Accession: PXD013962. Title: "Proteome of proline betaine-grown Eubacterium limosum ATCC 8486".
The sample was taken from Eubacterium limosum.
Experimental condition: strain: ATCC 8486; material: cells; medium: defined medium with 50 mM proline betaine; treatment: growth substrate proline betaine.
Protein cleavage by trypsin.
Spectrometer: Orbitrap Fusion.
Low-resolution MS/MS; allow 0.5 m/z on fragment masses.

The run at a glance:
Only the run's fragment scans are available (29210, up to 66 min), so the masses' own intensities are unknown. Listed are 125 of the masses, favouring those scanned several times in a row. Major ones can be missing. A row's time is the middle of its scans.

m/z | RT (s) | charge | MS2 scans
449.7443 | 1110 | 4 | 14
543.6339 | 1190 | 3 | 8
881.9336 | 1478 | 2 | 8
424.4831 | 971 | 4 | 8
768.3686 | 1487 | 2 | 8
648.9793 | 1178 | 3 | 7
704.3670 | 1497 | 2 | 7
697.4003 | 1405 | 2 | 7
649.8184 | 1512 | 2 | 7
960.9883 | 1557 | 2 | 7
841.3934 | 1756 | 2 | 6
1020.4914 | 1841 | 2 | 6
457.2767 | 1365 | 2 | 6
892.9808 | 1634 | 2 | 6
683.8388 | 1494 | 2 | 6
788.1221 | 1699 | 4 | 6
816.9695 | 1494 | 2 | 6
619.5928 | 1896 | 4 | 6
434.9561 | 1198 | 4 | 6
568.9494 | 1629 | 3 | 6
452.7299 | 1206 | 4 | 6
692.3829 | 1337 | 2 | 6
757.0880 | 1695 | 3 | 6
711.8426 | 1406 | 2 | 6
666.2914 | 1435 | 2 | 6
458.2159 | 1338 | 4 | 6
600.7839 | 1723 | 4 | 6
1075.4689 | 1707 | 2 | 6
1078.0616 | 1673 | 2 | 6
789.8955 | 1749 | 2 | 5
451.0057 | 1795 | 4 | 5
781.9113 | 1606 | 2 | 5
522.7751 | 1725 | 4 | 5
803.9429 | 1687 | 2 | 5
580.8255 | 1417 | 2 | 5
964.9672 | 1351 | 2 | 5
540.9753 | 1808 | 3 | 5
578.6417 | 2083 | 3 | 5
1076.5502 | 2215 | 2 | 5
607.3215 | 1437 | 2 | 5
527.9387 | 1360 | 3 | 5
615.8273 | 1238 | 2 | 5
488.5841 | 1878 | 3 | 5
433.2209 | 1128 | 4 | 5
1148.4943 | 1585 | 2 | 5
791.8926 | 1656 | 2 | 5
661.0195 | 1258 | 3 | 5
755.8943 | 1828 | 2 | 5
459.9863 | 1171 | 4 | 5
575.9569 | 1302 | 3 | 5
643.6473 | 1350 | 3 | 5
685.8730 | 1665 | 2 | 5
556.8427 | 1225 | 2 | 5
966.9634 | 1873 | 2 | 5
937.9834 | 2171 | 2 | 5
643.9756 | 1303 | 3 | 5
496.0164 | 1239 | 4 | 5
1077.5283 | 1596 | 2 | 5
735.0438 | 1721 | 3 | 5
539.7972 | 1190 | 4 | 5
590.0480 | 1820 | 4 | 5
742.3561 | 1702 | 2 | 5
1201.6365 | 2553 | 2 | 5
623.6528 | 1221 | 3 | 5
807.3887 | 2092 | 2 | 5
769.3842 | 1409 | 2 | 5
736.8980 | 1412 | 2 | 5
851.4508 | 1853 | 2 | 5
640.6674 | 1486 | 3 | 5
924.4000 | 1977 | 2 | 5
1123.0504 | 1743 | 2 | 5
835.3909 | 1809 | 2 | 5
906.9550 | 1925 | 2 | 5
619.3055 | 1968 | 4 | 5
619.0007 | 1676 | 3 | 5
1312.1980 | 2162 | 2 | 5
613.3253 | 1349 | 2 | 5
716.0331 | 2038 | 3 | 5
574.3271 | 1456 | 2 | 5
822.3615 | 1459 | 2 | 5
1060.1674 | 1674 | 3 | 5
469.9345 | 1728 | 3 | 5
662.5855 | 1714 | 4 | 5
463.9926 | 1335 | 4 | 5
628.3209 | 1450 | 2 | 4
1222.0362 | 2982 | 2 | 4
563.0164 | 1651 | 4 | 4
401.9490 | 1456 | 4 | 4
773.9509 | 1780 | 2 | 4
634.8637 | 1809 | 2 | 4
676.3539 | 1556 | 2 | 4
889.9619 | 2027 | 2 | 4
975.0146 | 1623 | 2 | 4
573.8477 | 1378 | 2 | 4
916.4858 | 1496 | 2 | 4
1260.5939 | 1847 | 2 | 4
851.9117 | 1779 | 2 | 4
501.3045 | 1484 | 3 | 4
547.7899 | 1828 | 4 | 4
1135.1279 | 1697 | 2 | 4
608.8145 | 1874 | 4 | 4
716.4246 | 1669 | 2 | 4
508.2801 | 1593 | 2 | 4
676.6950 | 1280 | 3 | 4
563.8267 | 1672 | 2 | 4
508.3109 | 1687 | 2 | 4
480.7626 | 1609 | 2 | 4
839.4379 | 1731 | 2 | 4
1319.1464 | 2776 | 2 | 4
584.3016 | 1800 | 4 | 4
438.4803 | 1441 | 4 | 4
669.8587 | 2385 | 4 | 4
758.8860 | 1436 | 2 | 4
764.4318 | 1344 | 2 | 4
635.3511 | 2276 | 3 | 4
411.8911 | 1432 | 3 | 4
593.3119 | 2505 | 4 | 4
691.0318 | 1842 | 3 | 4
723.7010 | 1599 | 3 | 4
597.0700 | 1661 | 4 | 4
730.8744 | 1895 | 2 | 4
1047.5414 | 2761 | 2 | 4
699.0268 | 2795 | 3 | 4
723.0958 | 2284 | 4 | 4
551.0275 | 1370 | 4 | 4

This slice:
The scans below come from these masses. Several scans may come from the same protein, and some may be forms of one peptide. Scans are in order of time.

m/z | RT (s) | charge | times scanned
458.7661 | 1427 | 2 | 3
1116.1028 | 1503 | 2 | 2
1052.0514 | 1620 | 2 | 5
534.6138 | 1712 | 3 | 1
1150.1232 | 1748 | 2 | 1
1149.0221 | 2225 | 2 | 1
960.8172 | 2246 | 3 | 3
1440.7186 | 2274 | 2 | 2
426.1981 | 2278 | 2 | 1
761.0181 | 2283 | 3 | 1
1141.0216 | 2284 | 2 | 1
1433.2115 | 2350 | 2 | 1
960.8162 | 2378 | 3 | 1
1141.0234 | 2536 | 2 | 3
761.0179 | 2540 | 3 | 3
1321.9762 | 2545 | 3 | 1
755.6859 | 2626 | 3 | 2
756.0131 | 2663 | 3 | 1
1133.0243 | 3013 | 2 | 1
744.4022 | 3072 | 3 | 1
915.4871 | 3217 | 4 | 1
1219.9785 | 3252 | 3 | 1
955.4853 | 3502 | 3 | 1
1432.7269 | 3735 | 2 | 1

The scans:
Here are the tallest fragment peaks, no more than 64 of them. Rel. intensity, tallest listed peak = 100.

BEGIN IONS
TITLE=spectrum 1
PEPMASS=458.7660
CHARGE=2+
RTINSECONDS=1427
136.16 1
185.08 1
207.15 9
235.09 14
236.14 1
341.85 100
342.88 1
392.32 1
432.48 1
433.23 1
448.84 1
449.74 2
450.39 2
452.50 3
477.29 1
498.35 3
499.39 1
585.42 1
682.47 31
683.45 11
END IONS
Call: YAPSPLLR, 0.90
Protein: 3-hydroxybutyryl-CoA dehydrogenase (B2M23_01185, A0AAC9QR95)
Assignments:
207.15,a2
235.09,b2
341.85,y6++
449.74,prec-H2O++
682.47,y6
683.45,y6 13C

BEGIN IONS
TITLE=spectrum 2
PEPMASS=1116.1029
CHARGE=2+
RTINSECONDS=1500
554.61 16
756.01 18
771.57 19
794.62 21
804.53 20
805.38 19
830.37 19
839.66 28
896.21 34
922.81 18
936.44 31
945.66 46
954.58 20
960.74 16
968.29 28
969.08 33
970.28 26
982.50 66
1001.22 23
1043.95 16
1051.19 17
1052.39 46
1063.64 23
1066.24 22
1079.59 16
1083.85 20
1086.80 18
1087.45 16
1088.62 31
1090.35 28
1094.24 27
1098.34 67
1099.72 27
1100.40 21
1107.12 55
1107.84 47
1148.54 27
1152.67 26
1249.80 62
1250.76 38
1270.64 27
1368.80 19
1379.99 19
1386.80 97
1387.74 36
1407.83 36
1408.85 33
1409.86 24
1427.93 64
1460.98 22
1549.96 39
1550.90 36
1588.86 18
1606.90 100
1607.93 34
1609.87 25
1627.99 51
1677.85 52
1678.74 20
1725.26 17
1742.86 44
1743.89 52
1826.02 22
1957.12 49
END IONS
Call: LVEVIAGYHTSQETVDTIKK, 0.99
Protein: 3-hydroxybutyryl-CoA dehydrogenase (B2M23_01185, A0AAC9QR95)
Assignments:
554.61,b5
804.53,y7
839.66,y15++
896.21,y16++
922.81,b17++
945.66,y17++
954.58,a9
982.50,b9
1001.22,y18-H2O++
1083.85,b10
1107.12,prec-H2O++
1148.54,y10
1152.67,b11-H2O
1249.80,y11
1250.76,y11 13C
1368.80,y12-H2O
1386.80,y12
1387.74,y12 13C
1427.93,b13
1549.96,y13
1550.90,y13 13C
1588.86,y14-H2O
1606.90,y14
1607.93,y14 13C
1609.87,b15-H2O
1627.99,b15
1677.85,y15
1678.74,y15 13C
1742.86,b16
1743.89,b16 13C
1826.02,b17-H2O
1957.12,b18

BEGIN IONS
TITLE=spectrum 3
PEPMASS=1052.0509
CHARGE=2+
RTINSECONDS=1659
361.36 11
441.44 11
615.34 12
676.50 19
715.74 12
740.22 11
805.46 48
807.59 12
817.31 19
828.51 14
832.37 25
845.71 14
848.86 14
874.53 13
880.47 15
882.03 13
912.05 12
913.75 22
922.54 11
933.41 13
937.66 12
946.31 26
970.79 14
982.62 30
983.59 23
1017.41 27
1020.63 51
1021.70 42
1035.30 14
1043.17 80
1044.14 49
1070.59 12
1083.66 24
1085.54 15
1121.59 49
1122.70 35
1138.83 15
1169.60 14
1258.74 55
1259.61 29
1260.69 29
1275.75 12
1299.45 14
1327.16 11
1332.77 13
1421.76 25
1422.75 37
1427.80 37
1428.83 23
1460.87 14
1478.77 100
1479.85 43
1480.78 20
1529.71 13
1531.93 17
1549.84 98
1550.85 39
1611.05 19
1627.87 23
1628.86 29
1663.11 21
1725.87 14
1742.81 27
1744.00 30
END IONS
Relative to scan 2, the neutral mass is about 128.10 Da lighter. The peaks in common include that scan's b9, b10, b13, b15, b16 and b17++. Shifted by that mass: that scan's y7 to 676.50 (y6 here), y10 to 1020.63 (y9 here), y11 to 1121.59 (y10 here), y12 to 1258.74 (y11 here), y13 to 1421.76 (y12 here).
Call: LVEVIAGYHTSQETVDTIK, 0.99
Protein: 3-hydroxybutyryl-CoA dehydrogenase (B2M23_01185, A0AAC9QR95)
Assignments:
361.36,y3
441.44,b4
676.50,y6
740.22,y13++
805.46,y7
922.54,b17++
946.31,y17++
982.62,b9
983.59,b9 13C
1020.63,y9
1021.70,y9 13C
1043.17,prec-H2O++
1083.66,b10
1121.59,y10
1122.70,y10 13C
1258.74,y11
1259.61,y11 13C
1421.76,y12
1427.80,b13
1428.83,b13 13C
1478.77,y13
1479.85,y13 13C
1549.84,y14
1550.85,y14 13C
1627.87,b15
1725.87,b16-NH3
1742.81,b16

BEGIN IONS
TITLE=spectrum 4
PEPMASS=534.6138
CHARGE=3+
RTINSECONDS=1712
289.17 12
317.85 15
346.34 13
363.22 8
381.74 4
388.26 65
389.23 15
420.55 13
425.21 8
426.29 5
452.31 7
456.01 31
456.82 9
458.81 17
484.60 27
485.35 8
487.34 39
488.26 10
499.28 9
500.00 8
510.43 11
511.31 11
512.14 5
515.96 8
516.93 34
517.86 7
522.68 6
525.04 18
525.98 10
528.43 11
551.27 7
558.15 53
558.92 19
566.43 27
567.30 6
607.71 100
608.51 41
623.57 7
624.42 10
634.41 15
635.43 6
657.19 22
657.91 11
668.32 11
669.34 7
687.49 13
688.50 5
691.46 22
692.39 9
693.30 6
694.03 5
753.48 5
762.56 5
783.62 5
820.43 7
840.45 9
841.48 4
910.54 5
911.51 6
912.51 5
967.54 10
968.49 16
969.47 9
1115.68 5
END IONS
Call: TPVQVN(+0.98)EAAGFVVNR, 0.90
Protein: 3-hydroxybutyryl-CoA dehydrogenase (B2M23_01185, A0AAC9QR95)
Assignments:
289.17,y2
317.85,y5++
346.34,y6++
381.74,y7++
388.26,y3
389.23,y3 13C
426.29,b4
456.01,b9++
487.34,y4
488.26,y4 13C
558.15,b11++
607.71,b12++
634.41,y5
635.43,y5 13C
691.46,y6
692.39,y6 13C
762.56,y7
840.45,b8
841.48,b8 13C
911.51,b9
912.51,b9 13C
968.49,b10
969.47,b10 13C
1115.68,b11

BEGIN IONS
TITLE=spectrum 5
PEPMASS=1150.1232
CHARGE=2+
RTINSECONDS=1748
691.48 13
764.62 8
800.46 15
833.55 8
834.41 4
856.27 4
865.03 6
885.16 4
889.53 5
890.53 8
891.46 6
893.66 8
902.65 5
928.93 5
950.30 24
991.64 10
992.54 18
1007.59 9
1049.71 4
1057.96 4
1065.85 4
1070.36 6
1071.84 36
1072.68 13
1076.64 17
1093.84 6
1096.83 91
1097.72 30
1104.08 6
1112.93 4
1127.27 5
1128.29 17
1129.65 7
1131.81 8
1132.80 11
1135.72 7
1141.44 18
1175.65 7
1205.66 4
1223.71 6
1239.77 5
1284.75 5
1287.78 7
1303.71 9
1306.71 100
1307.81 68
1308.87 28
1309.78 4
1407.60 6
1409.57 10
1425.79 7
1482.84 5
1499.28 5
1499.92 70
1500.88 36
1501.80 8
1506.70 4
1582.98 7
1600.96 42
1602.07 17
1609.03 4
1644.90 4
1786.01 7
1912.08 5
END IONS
Call: IATDIGKTPVQVNEAAGFVVNR, 0.99
Protein: 3-hydroxybutyryl-CoA dehydrogenase (B2M23_01185, A0AAC9QR95)
Assignments:
691.48,y6
800.46,b8
833.55,y8
834.41,y8 13C
865.03,y16++
893.66,y17++
950.30,y18++
1007.59,y19++
1076.64,y10
1093.84,y21++
1141.44,prec-H2O++
1175.65,y11
1223.71,b12
1303.71,y12
1482.84,y14-NH3
1499.92,y14
1500.88,y14 13C
1582.98,y15-H2O
1600.96,y15
1602.07,y15 13C
1609.03,b16
1786.01,y17
1912.08,b19

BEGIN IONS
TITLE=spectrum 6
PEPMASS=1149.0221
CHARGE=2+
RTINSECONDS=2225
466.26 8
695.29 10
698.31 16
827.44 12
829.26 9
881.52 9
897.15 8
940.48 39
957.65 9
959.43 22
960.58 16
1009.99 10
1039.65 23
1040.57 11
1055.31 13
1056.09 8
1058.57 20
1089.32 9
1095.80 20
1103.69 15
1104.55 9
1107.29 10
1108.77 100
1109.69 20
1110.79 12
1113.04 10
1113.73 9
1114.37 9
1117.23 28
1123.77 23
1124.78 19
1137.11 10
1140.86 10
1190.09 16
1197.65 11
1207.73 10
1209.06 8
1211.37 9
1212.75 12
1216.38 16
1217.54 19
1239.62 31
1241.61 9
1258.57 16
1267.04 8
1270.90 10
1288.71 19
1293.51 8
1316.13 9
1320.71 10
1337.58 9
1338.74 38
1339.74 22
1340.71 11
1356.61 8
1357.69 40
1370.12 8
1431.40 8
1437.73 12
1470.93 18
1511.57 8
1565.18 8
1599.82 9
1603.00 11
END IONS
Call: DAVADC(+57.02)DLVVEAVLEQM(+15.99)EM(+15.99)K, 0.90
Protein: 3-hydroxybutyryl-CoA dehydrogenase (B2M23_01185, A0AAC9QR95)
Assignments:
698.31,y5
827.44,y6
940.48,y7
959.43,b9
960.58,b9 13C
1039.65,y8
1058.57,b10
1239.62,y10
1258.57,b12
1320.71,y11-H2O
1338.74,y11
1339.74,y11 13C
1357.69,b13
1437.73,y12
1599.82,b15

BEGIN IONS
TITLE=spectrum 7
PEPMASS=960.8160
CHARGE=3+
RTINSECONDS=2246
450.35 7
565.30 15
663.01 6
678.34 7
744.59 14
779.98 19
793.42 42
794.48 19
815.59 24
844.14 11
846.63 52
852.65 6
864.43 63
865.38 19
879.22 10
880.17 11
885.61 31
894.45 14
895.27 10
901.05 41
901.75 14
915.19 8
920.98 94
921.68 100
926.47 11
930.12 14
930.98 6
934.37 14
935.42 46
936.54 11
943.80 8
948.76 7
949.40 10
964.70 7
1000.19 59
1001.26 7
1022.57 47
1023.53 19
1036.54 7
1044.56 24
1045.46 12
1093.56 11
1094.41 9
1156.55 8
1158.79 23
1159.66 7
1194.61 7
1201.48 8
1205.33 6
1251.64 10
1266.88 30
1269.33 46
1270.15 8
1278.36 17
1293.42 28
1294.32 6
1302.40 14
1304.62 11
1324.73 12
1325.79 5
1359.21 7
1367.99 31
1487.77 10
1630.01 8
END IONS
Call: ILVPM(+15.99)INEGIEVYAAGTASAADIDTAMK, 0.99
Protein: 3-hydroxybutyryl-CoA dehydrogenase (B2M23_01185, A0AAC9QR95)
Assignments:
450.35,y4
565.30,y5
663.01,b12++
678.34,y6
744.59,b13++
779.98,b14++
793.42,y7
794.48,y7 13C
815.59,b15++
844.14,b16++
864.43,y8
865.38,y8 13C
885.61,b17-H2O++
894.45,b17++
920.98,b18-H2O++
926.47,b8
930.12,b18++
935.42,y9
936.54,y9 13C
949.40,y19++
964.70,b19-H2O++
1000.19,b20-H2O++
1022.57,y10
1023.53,y10 13C
1044.56,b21++
1093.56,y11
1094.41,y11 13C
1156.55,y23++
1158.79,b23++
1194.61,y12
1251.64,y13
1266.88,b25++
1269.33,y25-H2O++
1278.36,y25++
1293.42,b26-H2O++
1302.40,b26++
1304.62,y14-H2O
1324.73,b12
1325.79,b12 13C
1367.99,b27++
1487.77,b13
1630.01,b15

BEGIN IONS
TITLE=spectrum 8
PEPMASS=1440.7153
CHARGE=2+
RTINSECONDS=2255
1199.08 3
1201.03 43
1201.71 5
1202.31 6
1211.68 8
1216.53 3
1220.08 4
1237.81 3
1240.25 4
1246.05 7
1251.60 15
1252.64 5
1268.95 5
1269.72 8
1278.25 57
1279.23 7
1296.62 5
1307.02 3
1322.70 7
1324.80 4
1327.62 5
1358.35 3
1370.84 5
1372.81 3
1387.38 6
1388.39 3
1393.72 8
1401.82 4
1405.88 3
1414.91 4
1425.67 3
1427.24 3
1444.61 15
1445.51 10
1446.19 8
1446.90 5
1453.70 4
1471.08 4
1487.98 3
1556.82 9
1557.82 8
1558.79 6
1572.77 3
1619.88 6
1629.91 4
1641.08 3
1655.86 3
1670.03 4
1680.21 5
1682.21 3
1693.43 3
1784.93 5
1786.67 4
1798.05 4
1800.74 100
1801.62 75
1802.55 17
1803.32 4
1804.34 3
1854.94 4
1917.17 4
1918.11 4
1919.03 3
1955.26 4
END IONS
Same neutral mass as scan 7, at another charge and at about the same time. Recurring here: scan 7's b12, b13, b15, y13 and y25++.
Call: ILVPM(+15.99)INEGIEVYAAGTASAADIDTAMK, 0.90
Protein: 3-hydroxybutyryl-CoA dehydrogenase (B2M23_01185, A0AAC9QR95)
Assignments:
1251.60,y13
1252.64,y13 13C
1278.25,y25++
1322.70,y14
1324.80,b12
1393.72,y15
1487.98,b13
1556.82,y16
1557.82,y16 13C
1629.91,b15
1655.86,y17
1784.93,y18

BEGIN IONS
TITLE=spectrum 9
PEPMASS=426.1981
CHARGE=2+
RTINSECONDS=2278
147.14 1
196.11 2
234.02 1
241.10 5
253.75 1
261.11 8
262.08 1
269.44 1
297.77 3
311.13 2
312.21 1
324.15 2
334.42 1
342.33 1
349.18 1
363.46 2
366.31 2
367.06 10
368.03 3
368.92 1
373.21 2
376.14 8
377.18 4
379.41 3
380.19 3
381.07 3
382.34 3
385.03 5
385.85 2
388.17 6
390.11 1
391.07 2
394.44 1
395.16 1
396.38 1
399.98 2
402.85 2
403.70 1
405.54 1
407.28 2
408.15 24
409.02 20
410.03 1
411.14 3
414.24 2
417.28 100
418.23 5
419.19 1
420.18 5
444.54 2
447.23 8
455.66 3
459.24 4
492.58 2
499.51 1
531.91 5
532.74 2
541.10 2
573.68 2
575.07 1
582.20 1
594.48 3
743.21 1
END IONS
Call: QEFADGGK, 0.98
Protein: 3-hydroxybutyryl-CoA dehydrogenase (B2M23_01185, A0AAC9QR95)
Assignments:
241.10,b2-NH3
261.11,y3
297.77,y6++
376.14,y4
388.17,b3-NH3
417.28,prec-H2O++
447.23,y5
459.24,b4-NH3

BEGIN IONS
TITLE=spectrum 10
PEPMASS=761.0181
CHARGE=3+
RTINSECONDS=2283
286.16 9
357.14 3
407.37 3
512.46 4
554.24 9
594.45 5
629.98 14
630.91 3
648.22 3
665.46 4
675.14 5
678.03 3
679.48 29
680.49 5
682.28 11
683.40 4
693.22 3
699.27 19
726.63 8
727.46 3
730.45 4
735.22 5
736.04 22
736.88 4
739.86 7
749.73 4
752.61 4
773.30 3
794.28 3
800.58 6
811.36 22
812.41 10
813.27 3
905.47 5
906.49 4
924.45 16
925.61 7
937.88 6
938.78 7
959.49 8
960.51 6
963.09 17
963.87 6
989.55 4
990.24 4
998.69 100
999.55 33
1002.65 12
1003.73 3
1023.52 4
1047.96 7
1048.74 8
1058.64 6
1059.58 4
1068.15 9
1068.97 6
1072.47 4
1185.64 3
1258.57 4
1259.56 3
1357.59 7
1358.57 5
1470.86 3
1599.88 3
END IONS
Against scan 6, the neutral mass is about 16.00 Da lighter. Recurring here: scan 6's b9, b10, b12, b13 and b15. Moved by the same mass: scan 6's y5 to 682.28, y6 to 811.36, y7 to 924.45, y8 to 1023.52.
Call: DAVADC(+57.02)DLVVEAVLEQM(+15.99)EMK, 0.95
Protein: 3-hydroxybutyryl-CoA dehydrogenase (B2M23_01185, A0AAC9QR95)
Assignments:
286.16,b3
357.14,b4
554.24,y4
594.45,b11++
629.98,b12++
679.48,b13++
682.28,y5
683.40,y5 13C
736.04,b14++
794.28,y6-NH3
800.58,b15++
811.36,y6
812.41,y6 13C
905.47,y15++
924.45,y7
925.61,y7 13C
937.88,b17++
959.49,b9
960.51,b9 13C
963.09,y16++
989.55,y17-H2O++
998.69,y17++
1002.65,b18++
1023.52,y8
1047.96,y18++
1058.64,b10
1059.58,b10 13C
1068.15,b19++
1258.57,b12
1259.56,b12 13C
1357.59,b13
1358.57,b13 13C
1470.86,b14
1599.88,b15

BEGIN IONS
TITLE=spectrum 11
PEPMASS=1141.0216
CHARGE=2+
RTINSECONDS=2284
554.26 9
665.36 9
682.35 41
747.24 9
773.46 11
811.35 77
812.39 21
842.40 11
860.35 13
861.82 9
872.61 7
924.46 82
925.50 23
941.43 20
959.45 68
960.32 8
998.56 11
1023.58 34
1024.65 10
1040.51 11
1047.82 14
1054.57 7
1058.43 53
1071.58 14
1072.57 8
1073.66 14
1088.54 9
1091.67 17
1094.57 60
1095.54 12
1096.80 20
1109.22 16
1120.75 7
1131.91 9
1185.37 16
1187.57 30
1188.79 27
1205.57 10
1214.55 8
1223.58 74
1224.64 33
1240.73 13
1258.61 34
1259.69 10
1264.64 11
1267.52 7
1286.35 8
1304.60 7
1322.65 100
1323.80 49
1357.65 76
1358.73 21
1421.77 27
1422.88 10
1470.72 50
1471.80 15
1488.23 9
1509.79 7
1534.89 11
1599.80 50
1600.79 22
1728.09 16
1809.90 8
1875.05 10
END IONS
The same neutral mass as scan 10, in a different charge state and at about the same time. Recurring here: that scan's b14, b15, y4, y5, y6, y7, y8 and y17++.
Call: DAVADC(+57.02)DLVVEAVLEQM(+15.99)EMK, 0.55 / DAVADC(+57.02)DLVVEAVLEQMEM(+15.99)K, 0.45
Same sequence; the site is what is uncertain.
Protein: 3-hydroxybutyryl-CoA dehydrogenase (B2M23_01185, A0AAC9QR95)
Assignments for the first candidate:
554.26,y4
665.36,y5-NH3
682.35,y5
747.24,b7
811.35,y6
812.39,y6 13C
842.40,b8-H2O
860.35,b8
924.46,y7
925.50,y7 13C
941.43,b9-H2O
959.45,b9
960.32,b9 13C
998.56,y17++
1023.58,y8
1024.65,y8 13C
1040.51,b10-H2O
1058.43,b10
1094.57,y9
1095.54,y9 13C
1131.91,prec-H2O++
1187.57,b11
1205.57,y10-H2O
1223.58,y10
1224.64,y10 13C
1258.61,b12
1259.69,b12 13C
1304.60,y11-H2O
1322.65,y11
1323.80,y11 13C
1357.65,b13
1358.73,b13 13C
1421.77,y12
1422.88,y12 13C
1470.72,b14
1471.80,b14 13C
1534.89,y13
1599.80,b15
1600.79,b15 13C
1809.90,y15

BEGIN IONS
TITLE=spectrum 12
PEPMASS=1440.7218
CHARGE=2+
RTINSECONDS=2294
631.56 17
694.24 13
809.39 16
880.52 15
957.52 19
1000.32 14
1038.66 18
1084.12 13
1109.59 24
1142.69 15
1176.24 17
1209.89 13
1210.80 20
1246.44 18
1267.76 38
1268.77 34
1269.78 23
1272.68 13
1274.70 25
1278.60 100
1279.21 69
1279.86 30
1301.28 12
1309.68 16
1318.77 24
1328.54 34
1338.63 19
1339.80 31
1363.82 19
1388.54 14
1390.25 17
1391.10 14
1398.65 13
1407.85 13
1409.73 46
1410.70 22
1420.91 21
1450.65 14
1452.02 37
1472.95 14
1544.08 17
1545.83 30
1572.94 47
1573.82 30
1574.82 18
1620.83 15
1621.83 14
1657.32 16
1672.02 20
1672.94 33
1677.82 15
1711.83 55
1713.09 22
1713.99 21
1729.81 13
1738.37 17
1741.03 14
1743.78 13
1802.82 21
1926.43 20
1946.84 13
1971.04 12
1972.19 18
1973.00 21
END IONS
Call: ILVPMINEGIEVYAAGTASAADIDTAM(+15.99)K, 0.99
Protein: 3-hydroxybutyryl-CoA dehydrogenase (B2M23_01185, A0AAC9QR95)
Assignments:
809.39,y7
880.52,y8
957.52,y19++
1038.66,y10
1109.59,y11
1209.89,b11
1210.80,y12
1267.76,y13
1268.77,y13 13C
1278.60,y25++
1338.63,y14
1409.73,y15
1410.70,y15 13C
1572.94,y16
1573.82,y16 13C
1672.02,y17
1971.04,y20
1972.19,y20 13C

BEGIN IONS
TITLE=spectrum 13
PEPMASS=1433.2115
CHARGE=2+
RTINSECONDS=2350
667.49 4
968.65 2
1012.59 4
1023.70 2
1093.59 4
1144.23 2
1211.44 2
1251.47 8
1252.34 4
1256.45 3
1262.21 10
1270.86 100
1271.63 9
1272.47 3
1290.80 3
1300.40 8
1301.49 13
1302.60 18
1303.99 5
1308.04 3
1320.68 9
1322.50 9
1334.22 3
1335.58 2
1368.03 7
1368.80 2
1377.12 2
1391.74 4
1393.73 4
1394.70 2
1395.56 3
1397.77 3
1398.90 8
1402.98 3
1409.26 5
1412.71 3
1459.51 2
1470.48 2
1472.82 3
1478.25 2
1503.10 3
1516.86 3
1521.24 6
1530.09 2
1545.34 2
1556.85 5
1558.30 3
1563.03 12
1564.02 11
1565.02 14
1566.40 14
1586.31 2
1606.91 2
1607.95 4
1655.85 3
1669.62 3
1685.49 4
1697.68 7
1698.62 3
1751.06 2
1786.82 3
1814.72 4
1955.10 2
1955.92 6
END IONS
Relative to scan 8, the neutral mass is about 15.01 Da lighter. The peaks in common include that scan's y13, y14, y15, y16 and y17. Moved by the same mass, divided by the ion's charge: that scan's b13 to 1472.82, y25++ to 1270.86.
Call: ILVPMIN(+0.98)EGIEVYAAGTASAADIDTAMK, 0.75
Protein: 3-hydroxybutyryl-CoA dehydrogenase (B2M23_01185, A0AAC9QR95), if the peptide is right
Assignments:
667.49,b6
968.65,b9
1093.59,y11
1251.47,y13
1252.34,y13 13C
1270.86,y25++
1322.50,y14
1393.73,y15
1394.70,y15 13C
1472.82,b13
1556.85,y16
1655.85,y17
1955.10,y20

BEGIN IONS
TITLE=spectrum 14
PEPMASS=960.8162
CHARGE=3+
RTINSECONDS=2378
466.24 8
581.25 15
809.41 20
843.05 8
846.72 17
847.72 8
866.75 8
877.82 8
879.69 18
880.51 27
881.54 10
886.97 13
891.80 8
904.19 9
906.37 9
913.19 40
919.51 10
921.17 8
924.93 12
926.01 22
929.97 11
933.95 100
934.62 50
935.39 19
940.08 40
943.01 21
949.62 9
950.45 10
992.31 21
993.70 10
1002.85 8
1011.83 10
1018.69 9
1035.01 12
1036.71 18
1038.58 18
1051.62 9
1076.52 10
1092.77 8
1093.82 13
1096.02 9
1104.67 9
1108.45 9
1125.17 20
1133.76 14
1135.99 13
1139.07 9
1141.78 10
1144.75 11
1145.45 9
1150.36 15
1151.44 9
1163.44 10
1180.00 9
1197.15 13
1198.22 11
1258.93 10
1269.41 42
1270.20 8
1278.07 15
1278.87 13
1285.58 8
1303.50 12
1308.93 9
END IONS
The same neutral mass as scan 12, at another charge. The peaks in common include that scan's y7, y8 and y10.
Call: ILVPMINEGIEVYAAGTASAADIDTAM(+15.99)K, 0.90
Protein: 3-hydroxybutyryl-CoA dehydrogenase (B2M23_01185, A0AAC9QR95)
Assignments:
466.24,y4
581.25,y5
809.41,y7
877.82,b17-H2O++
880.51,y8
881.54,y8 13C
913.19,b18-H2O++
1036.71,b21++
1038.58,y10
1092.77,y11-NH3
1258.93,b25++
1269.41,y25-H2O++
1278.07,y25++
1308.93,b12

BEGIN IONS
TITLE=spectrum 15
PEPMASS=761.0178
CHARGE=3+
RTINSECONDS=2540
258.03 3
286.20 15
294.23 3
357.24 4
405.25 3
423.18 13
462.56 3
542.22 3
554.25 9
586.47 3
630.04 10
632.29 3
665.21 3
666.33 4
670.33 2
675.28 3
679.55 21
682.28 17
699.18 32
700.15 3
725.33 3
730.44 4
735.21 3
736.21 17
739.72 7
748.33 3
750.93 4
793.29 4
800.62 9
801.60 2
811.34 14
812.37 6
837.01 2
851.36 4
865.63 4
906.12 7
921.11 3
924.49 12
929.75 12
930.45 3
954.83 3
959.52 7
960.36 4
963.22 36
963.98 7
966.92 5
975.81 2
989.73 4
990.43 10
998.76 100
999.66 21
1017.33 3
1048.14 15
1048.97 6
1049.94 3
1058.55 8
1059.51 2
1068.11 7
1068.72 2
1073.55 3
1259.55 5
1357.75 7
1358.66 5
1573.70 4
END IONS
The same precursor as scan 10, but 4 min later. A modification may sit on another residue here, which would move the fragments between the two sites. The peaks in common include that scan's b19++, y4, y5, y6, y7, y16++, y17++ and y18++.
Call: DAVADC(+57.02)DLVVEAVLEQMEM(+15.99)K, 0.98
Protein: 3-hydroxybutyryl-CoA dehydrogenase (B2M23_01185, A0AAC9QR95)
Assignments:
286.20,b3
294.23,y2
357.24,b4
405.25,y3-H2O
423.18,y3
554.25,y4
630.04,b12++
632.29,b6
670.33,b13-H2O++
679.55,b13++
682.28,y5
736.21,b14++
793.29,y6-H2O
800.62,b15++
811.34,y6
812.37,y6 13C
921.11,b17-H2O++
924.49,y7
929.75,b17++
959.52,b9
960.36,b9 13C
963.22,y16++
998.76,y17++
1048.14,y18++
1058.55,b10
1059.51,b10 13C
1068.11,b19++
1357.75,b13
1358.66,b13 13C

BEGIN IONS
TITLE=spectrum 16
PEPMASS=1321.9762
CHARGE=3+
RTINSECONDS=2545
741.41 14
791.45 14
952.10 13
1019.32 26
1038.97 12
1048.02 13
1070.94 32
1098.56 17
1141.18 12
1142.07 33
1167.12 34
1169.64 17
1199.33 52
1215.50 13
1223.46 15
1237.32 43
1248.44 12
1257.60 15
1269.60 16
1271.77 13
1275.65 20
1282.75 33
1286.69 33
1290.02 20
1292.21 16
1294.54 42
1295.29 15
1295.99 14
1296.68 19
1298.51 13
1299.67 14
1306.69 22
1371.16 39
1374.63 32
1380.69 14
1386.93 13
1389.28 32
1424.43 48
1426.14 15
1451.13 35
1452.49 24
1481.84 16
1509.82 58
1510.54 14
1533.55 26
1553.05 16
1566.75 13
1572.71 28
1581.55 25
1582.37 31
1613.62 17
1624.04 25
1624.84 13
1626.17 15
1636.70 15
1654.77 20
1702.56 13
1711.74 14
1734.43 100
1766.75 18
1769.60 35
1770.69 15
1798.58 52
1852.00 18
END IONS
Call: VGVIGAGTM(+15.99)GSGIAQVFASTDGYEVVLC(+57.02)DIKQ(+0.98)EFADGGK, 0.70
Protein: 3-hydroxybutyryl-CoA dehydrogenase (B2M23_01185, A0AAC9QR95), if the peptide is right
Assignments:
741.41,y13++
1098.56,b13-H2O
1169.64,b14-H2O
1199.33,y35+++
1237.32,y36+++
1275.65,y23++
1298.51,b27++ or b15-NH3
1389.28,y25++
1424.43,y26++
1481.84,y13
1509.82,y28++
1734.43,y33++
1769.60,y34++
1798.58,y35++

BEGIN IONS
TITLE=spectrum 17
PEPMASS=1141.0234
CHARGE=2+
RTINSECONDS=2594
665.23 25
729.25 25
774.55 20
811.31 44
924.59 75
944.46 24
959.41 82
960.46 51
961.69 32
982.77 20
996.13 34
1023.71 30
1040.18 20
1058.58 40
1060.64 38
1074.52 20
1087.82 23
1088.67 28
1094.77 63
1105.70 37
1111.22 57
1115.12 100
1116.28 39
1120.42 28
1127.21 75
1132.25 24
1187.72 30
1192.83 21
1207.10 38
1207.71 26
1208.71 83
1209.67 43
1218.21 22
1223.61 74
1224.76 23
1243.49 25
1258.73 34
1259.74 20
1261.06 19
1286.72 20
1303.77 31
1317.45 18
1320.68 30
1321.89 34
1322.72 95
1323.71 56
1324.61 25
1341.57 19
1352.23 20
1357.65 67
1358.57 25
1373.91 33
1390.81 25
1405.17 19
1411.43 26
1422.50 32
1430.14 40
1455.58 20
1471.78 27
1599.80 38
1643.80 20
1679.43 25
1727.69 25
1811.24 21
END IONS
Call: DAVADC(+57.02)DLVVEAVLEQM(+15.99)EMK, 0.45 / DAVADC(+57.02)DLVVEAVLEQMEM(+15.99)K, 0.45
Same sequence; the site is what is uncertain.
Protein: 3-hydroxybutyryl-CoA dehydrogenase (B2M23_01185, A0AAC9QR95)
Assignments for the first candidate:
665.23,y5-NH3
729.25,b7-H2O
811.31,y6
924.59,y7
959.41,b9
960.46,b9 13C
1023.71,y8
1058.58,b10
1094.77,y9
1132.25,prec-H2O++
1187.72,b11
1223.61,y10
1224.76,y10 13C
1258.73,b12
1259.74,b12 13C
1322.72,y11
1323.71,y11 13C
1357.65,b13
1358.57,b13 13C
1599.80,b15
1727.69,b16

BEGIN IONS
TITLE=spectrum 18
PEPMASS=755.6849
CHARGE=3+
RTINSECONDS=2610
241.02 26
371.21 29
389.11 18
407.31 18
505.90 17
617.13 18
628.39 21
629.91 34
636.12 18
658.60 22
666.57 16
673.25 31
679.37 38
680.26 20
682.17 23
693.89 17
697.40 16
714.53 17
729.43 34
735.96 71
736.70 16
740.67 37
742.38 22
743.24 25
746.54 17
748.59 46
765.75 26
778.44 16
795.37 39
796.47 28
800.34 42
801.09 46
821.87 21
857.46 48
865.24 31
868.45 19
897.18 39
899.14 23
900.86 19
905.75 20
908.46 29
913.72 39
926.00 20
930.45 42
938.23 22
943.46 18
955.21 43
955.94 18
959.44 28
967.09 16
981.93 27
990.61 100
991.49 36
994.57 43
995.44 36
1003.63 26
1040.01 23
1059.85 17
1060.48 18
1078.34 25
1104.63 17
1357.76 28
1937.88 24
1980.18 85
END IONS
Compared with scan 15, this peptide measures about 16.00 Da lighter. The peaks in common include scan 15's b9, b12++, b13, b13++, b14++ and b15++. Shifted by that mass, divided by the ion's charge: scan 15's b19++ to 1059.85, y3 to 407.31, y6 to 795.37, y7 to 908.46, y16++ to 955.21.
Call: DAVADC(+57.02)DLVVEAVLEQMEMK, 0.99
Protein: 3-hydroxybutyryl-CoA dehydrogenase (B2M23_01185, A0AAC9QR95)
Assignments:
407.31,y3
629.91,b12++
679.37,b13++
735.96,b14++
778.44,y6-NH3
795.37,y6
800.34,b15++
897.18,y15++
908.46,y7
955.21,y16++
959.44,b9
990.61,y17++
994.57,b18++
1040.01,y18++
1059.85,b19++
1357.76,b13

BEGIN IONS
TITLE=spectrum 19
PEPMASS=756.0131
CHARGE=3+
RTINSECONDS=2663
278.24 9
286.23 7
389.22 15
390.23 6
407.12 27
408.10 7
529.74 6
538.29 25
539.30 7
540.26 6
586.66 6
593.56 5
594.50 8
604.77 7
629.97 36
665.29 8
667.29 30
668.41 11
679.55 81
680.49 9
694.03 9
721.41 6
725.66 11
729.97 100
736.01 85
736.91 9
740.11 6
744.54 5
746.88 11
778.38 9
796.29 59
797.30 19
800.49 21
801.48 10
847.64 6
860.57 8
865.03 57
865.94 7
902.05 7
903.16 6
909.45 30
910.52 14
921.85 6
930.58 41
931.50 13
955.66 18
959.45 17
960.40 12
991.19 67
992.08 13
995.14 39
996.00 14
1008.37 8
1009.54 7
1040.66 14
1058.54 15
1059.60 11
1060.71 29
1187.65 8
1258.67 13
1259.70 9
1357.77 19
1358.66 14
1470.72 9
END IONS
Compared with scan 18, this peptide measures about 0.98 Da heavier. Shared peaks include that scan's b9, b12++, b13, b13++, b14++, b15++, y3 and y16++.
Call: DAVADC(+57.02)DLVVEAVLEQ(+0.98)MEMK, 0.99
Protein: 3-hydroxybutyryl-CoA dehydrogenase (B2M23_01185, A0AAC9QR95)
Assignments:
278.24,y2
286.23,b3
389.22,y3-H2O
407.12,y3
408.10,y3 13C
529.74,b10++
538.29,y4
539.30,y4 13C
594.50,b11++
604.77,y10++
629.97,b12++
667.29,y5
668.41,y5 13C
679.55,b13++
736.01,b14++
778.38,y6-H2O
796.29,y6
797.30,y6 13C
800.49,b15++
860.57,b8
865.03,b16++
909.45,y7
910.52,y7 13C
930.58,b17++
955.66,y16++
959.45,b9
960.40,b9 13C
991.19,y17++
995.14,b18++
1008.37,y8
1040.66,y18++
1058.54,b10
1059.60,b10 13C
1060.71,b19++
1187.65,b11
1258.67,b12
1259.70,b12 13C
1357.77,b13
1358.66,b13 13C
1470.72,b14

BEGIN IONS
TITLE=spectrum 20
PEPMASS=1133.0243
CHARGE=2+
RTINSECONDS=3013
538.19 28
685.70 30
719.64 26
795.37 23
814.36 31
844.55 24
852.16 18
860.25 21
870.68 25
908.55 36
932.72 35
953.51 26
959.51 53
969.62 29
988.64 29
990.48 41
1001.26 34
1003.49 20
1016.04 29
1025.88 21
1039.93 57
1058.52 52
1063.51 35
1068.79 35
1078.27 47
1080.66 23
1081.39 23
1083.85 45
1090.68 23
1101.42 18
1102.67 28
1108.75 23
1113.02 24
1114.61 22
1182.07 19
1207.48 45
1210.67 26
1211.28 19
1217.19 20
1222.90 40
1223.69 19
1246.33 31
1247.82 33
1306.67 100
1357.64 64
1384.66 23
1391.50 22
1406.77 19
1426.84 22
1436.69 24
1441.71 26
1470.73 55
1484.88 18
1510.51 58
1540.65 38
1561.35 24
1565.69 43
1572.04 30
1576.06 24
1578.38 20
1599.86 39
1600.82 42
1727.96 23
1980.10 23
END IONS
The same neutral mass as scan 18, at another charge, but 7 min later. Recurring here: scan 18's b9, b13, y6, y7 and y18++.
Call: DAVADC(+57.02)DLVVEAVLEQMEMK, 0.99
Protein: 3-hydroxybutyryl-CoA dehydrogenase (B2M23_01185, A0AAC9QR95)
Assignments:
538.19,y4
795.37,y6
860.25,b8
908.55,y7
959.51,b9
990.48,y17++ or y8-NH3
1039.93,y18++
1058.52,b10
1078.27,y9
1207.48,y10
1306.67,y11
1357.64,b13
1470.73,b14
1599.86,b15
1600.82,b15 13C
1727.96,b16
1980.10,y17

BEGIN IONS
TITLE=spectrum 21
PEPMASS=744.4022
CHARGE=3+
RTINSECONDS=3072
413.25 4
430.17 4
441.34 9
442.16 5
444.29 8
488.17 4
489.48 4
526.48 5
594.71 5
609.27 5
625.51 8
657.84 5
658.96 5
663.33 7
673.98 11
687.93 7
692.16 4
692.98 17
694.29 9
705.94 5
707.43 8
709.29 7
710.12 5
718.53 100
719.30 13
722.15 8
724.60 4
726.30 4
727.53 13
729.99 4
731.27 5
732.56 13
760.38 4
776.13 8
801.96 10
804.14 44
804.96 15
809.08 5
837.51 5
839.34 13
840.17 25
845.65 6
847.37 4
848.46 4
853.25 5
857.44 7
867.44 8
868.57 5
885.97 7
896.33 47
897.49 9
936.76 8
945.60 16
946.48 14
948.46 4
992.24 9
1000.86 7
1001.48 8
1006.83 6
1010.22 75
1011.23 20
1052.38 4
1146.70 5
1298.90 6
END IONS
Same neutral mass as scan 2, at another charge, but 26 min later. The peaks in common include scan 2's y15++, y16++ and y17++.
Call: LVEVIAGYHTSQETVDTIKK, 0.90
Protein: 3-hydroxybutyryl-CoA dehydrogenase (B2M23_01185, A0AAC9QR95)
Assignments:
441.34,b4
489.48,y4
673.98,y18+++
694.29,y12++
804.14,y14++
839.34,y15++
845.65,b8
896.33,y16++
945.60,y17++
1010.22,y18++
1298.90,b12

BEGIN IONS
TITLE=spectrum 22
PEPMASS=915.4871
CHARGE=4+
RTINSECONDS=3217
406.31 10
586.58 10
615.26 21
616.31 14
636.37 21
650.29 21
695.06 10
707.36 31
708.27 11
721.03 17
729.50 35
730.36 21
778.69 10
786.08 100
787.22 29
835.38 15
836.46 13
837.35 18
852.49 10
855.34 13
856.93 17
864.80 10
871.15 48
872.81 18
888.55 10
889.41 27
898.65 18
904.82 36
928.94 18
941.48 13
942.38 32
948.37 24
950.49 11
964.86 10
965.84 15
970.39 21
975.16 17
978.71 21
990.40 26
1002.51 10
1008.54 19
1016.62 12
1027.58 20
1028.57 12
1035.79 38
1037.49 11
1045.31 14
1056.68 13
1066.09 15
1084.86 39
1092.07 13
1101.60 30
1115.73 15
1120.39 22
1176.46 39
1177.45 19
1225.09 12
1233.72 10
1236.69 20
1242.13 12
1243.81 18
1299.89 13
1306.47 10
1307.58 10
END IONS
Call: LGANHPMGPLALGDLIGLDVVLAIMEVLQAETGSDK picked at isotope +1, 0.98
Protein: 3-hydroxybutyryl-CoA dehydrogenase (B2M23_01185, A0AAC9QR95)
Assignments:
406.31,y4
615.26,b13++
636.37,y6
707.36,y7
708.27,y7 13C
729.50,b15++
786.08,b16++
835.38,y8
852.49,y16++
871.15,b18++
948.37,y9
970.39,b10-H2O
1027.58,b21++
1176.46,y11
1177.45,y11 13C
1243.81,y24++
1306.47,b26++
1307.58,y12

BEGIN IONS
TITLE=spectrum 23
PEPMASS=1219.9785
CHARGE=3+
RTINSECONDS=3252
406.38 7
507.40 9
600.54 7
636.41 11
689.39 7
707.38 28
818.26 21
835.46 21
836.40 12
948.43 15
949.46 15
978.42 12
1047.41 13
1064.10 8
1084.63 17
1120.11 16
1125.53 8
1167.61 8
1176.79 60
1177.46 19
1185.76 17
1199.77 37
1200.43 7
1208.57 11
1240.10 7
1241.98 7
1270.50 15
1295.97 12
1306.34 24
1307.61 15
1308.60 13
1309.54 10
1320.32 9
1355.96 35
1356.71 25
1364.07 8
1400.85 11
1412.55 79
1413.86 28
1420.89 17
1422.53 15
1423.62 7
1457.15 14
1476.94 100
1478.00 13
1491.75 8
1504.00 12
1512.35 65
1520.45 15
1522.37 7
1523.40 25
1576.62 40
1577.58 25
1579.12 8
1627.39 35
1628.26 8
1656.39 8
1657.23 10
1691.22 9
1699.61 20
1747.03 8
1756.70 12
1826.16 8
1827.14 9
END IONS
Call: LGANHPMGPLALGDLIGLDVVLAIMEVLQAETGSDK, 0.90
Protein: 3-hydroxybutyryl-CoA dehydrogenase (B2M23_01185, A0AAC9QR95)
Assignments:
406.38,y4
507.40,y5
636.41,y6
689.39,y7-H2O
707.38,y7
835.46,y8
836.40,y8 13C
948.43,y9
978.42,b20++
1047.41,y10
1120.11,b23++
1176.79,y11
1241.98,b25++
1306.34,b26++
1307.61,y12
1308.60,y12 13C
1355.96,b27++
1412.55,b28++
1420.89,y13
1491.75,y14
1576.62,b31++
1756.70,b35++

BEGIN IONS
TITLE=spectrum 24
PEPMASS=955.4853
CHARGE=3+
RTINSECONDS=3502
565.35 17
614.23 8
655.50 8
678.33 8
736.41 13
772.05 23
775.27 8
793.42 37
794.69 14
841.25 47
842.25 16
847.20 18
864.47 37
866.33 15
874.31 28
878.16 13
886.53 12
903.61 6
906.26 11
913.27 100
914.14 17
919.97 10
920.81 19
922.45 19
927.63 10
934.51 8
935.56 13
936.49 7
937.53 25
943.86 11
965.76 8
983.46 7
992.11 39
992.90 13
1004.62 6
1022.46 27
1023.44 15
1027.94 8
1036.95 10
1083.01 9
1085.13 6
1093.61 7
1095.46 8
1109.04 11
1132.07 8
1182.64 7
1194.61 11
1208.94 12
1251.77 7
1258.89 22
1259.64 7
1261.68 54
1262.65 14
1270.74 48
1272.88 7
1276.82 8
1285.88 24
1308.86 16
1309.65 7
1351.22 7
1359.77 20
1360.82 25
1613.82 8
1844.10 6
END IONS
Compared with scan 8, the neutral mass is about 15.98 Da lighter. The peaks in common include scan 8's y13. Shifted by that mass: that scan's b12 to 1308.86, b15 to 1613.82.
Call: ILVPMINEGIEVYAAGTASAADIDTAMK, 0.90
Protein: 3-hydroxybutyryl-CoA dehydrogenase (B2M23_01185, A0AAC9QR95)
Assignments:
565.35,y5
678.33,y6
736.41,b13++
772.05,b14++
793.42,y7
864.47,y8
886.53,b17++
913.27,b18-H2O++
922.45,b18++
935.56,y9
936.49,y9 13C
965.76,b19++
992.11,b20-H2O++
1004.62,y10-H2O
1022.46,y10
1023.44,y10 13C
1036.95,b21++
1085.13,b22-H2O++
1093.61,y11
1194.61,y12
1251.77,y13
1258.89,b25++
1308.86,b12
1359.77,b27++
1613.82,b15

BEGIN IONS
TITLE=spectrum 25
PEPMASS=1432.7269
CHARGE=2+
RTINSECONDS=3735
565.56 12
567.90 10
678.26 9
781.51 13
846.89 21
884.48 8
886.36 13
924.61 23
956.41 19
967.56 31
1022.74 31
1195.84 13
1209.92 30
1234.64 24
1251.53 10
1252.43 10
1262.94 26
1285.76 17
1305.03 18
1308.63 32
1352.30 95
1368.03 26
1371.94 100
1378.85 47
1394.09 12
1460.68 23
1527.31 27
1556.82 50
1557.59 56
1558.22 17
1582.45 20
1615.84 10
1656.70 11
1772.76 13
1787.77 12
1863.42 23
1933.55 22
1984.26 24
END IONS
The same neutral mass as scan 24, in a different charge state, but 4 min later. The peaks in common include scan 24's b12, y5, y6, y10 and y13.
Call: ILVPMINEGIEVYAAGTASAADIDTAMK, 0.90
Protein: 3-hydroxybutyryl-CoA dehydrogenase (B2M23_01185, A0AAC9QR95)
Assignments:
565.56,y5
678.26,y6
781.51,b7
967.56,b9
1022.74,y10
1209.92,b11
1234.64,y13-NH3
1251.53,y13
1308.63,b12
1556.82,y16
1984.26,b20-NH3

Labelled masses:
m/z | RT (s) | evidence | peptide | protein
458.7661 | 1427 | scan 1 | YAPSPLLR | 3-hydroxybutyryl-CoA dehydrogenase (A0AAC9QR95)
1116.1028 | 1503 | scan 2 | LVEVIAGYHTSQETVDTIKK | 3-hydroxybutyryl-CoA dehydrogenase (A0AAC9QR95)
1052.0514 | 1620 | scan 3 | LVEVIAGYHTSQETVDTIK | 3-hydroxybutyryl-CoA dehydrogenase (A0AAC9QR95)
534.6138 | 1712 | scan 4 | TPVQVN(+0.98)EAAGFVVNR | 3-hydroxybutyryl-CoA dehydrogenase (A0AAC9QR95)
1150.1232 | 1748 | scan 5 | IATDIGKTPVQVNEAAGFVVNR | 3-hydroxybutyryl-CoA dehydrogenase (A0AAC9QR95)
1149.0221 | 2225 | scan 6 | DAVADC(+57.02)DLVVEAVLEQM(+15.99)EM(+15.99)K | 3-hydroxybutyryl-CoA dehydrogenase (A0AAC9QR95)
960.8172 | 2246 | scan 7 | ILVPM(+15.99)INEGIEVYAAGTASAADIDTAMK | 3-hydroxybutyryl-CoA dehydrogenase (A0AAC9QR95)
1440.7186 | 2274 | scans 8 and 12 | ILVPMINEGIEVYAAGTASAADIDTAM(+15.99)K | 3-hydroxybutyryl-CoA dehydrogenase (A0AAC9QR95)
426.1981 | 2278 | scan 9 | QEFADGGK | 3-hydroxybutyryl-CoA dehydrogenase (A0AAC9QR95)
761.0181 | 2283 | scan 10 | DAVADC(+57.02)DLVVEAVLEQM(+15.99)EMK | 3-hydroxybutyryl-CoA dehydrogenase (A0AAC9QR95)
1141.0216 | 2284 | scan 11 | DAVADC(+57.02)DLVVEAVLEQM(+15.99)EMK (site uncertain) | 3-hydroxybutyryl-CoA dehydrogenase (A0AAC9QR95)
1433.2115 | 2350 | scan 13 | ILVPMIN(+0.98)EGIEVYAAGTASAADIDTAMK (uncertain) | 3-hydroxybutyryl-CoA dehydrogenase (A0AAC9QR95), if the peptide is right
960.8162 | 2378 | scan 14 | ILVPMINEGIEVYAAGTASAADIDTAM(+15.99)K | 3-hydroxybutyryl-CoA dehydrogenase (A0AAC9QR95)
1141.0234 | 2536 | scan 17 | DAVADC(+57.02)DLVVEAVLEQM(+15.99)EMK (site uncertain) | 3-hydroxybutyryl-CoA dehydrogenase (A0AAC9QR95)
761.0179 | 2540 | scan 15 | DAVADC(+57.02)DLVVEAVLEQMEM(+15.99)K | 3-hydroxybutyryl-CoA dehydrogenase (A0AAC9QR95)
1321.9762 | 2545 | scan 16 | VGVIGAGTM(+15.99)GSGIAQVFASTDGYEVVLC(+57.02)DIKQ(+0.98)EFADGGK (uncertain) | 3-hydroxybutyryl-CoA dehydrogenase (A0AAC9QR95), if the peptide is right
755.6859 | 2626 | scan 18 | DAVADC(+57.02)DLVVEAVLEQMEMK | 3-hydroxybutyryl-CoA dehydrogenase (A0AAC9QR95)
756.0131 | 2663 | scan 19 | DAVADC(+57.02)DLVVEAVLEQ(+0.98)MEMK | 3-hydroxybutyryl-CoA dehydrogenase (A0AAC9QR95)
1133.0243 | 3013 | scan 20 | DAVADC(+57.02)DLVVEAVLEQMEMK | 3-hydroxybutyryl-CoA dehydrogenase (A0AAC9QR95)
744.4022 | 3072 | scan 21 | LVEVIAGYHTSQETVDTIKK | 3-hydroxybutyryl-CoA dehydrogenase (A0AAC9QR95)
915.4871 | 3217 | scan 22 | LGANHPMGPLALGDLIGLDVVLAIMEVLQAETGSDK picked at isotope +1 | 3-hydroxybutyryl-CoA dehydrogenase (A0AAC9QR95)
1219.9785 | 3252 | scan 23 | LGANHPMGPLALGDLIGLDVVLAIMEVLQAETGSDK | 3-hydroxybutyryl-CoA dehydrogenase (A0AAC9QR95)
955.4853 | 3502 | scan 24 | ILVPMINEGIEVYAAGTASAADIDTAMK | 3-hydroxybutyryl-CoA dehydrogenase (A0AAC9QR95)
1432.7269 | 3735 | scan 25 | ILVPMINEGIEVYAAGTASAADIDTAMK | 3-hydroxybutyryl-CoA dehydrogenase (A0AAC9QR95)

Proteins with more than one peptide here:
- Scans 1, 2, 3, 4, 5, 6, 7, 8, 9, 10, 11, 12, 14, 15, 17, 18, 19, 20, 21, 22, 23, 24 and 25: 9 peptides of 3-hydroxybutyryl-CoA dehydrogenase (B2M23_01185, A0AAC9QR95). These scans cover residues 34-41, 75-94 and 145-258 of its 279 residues. Scans 13 and 16 may belong here too.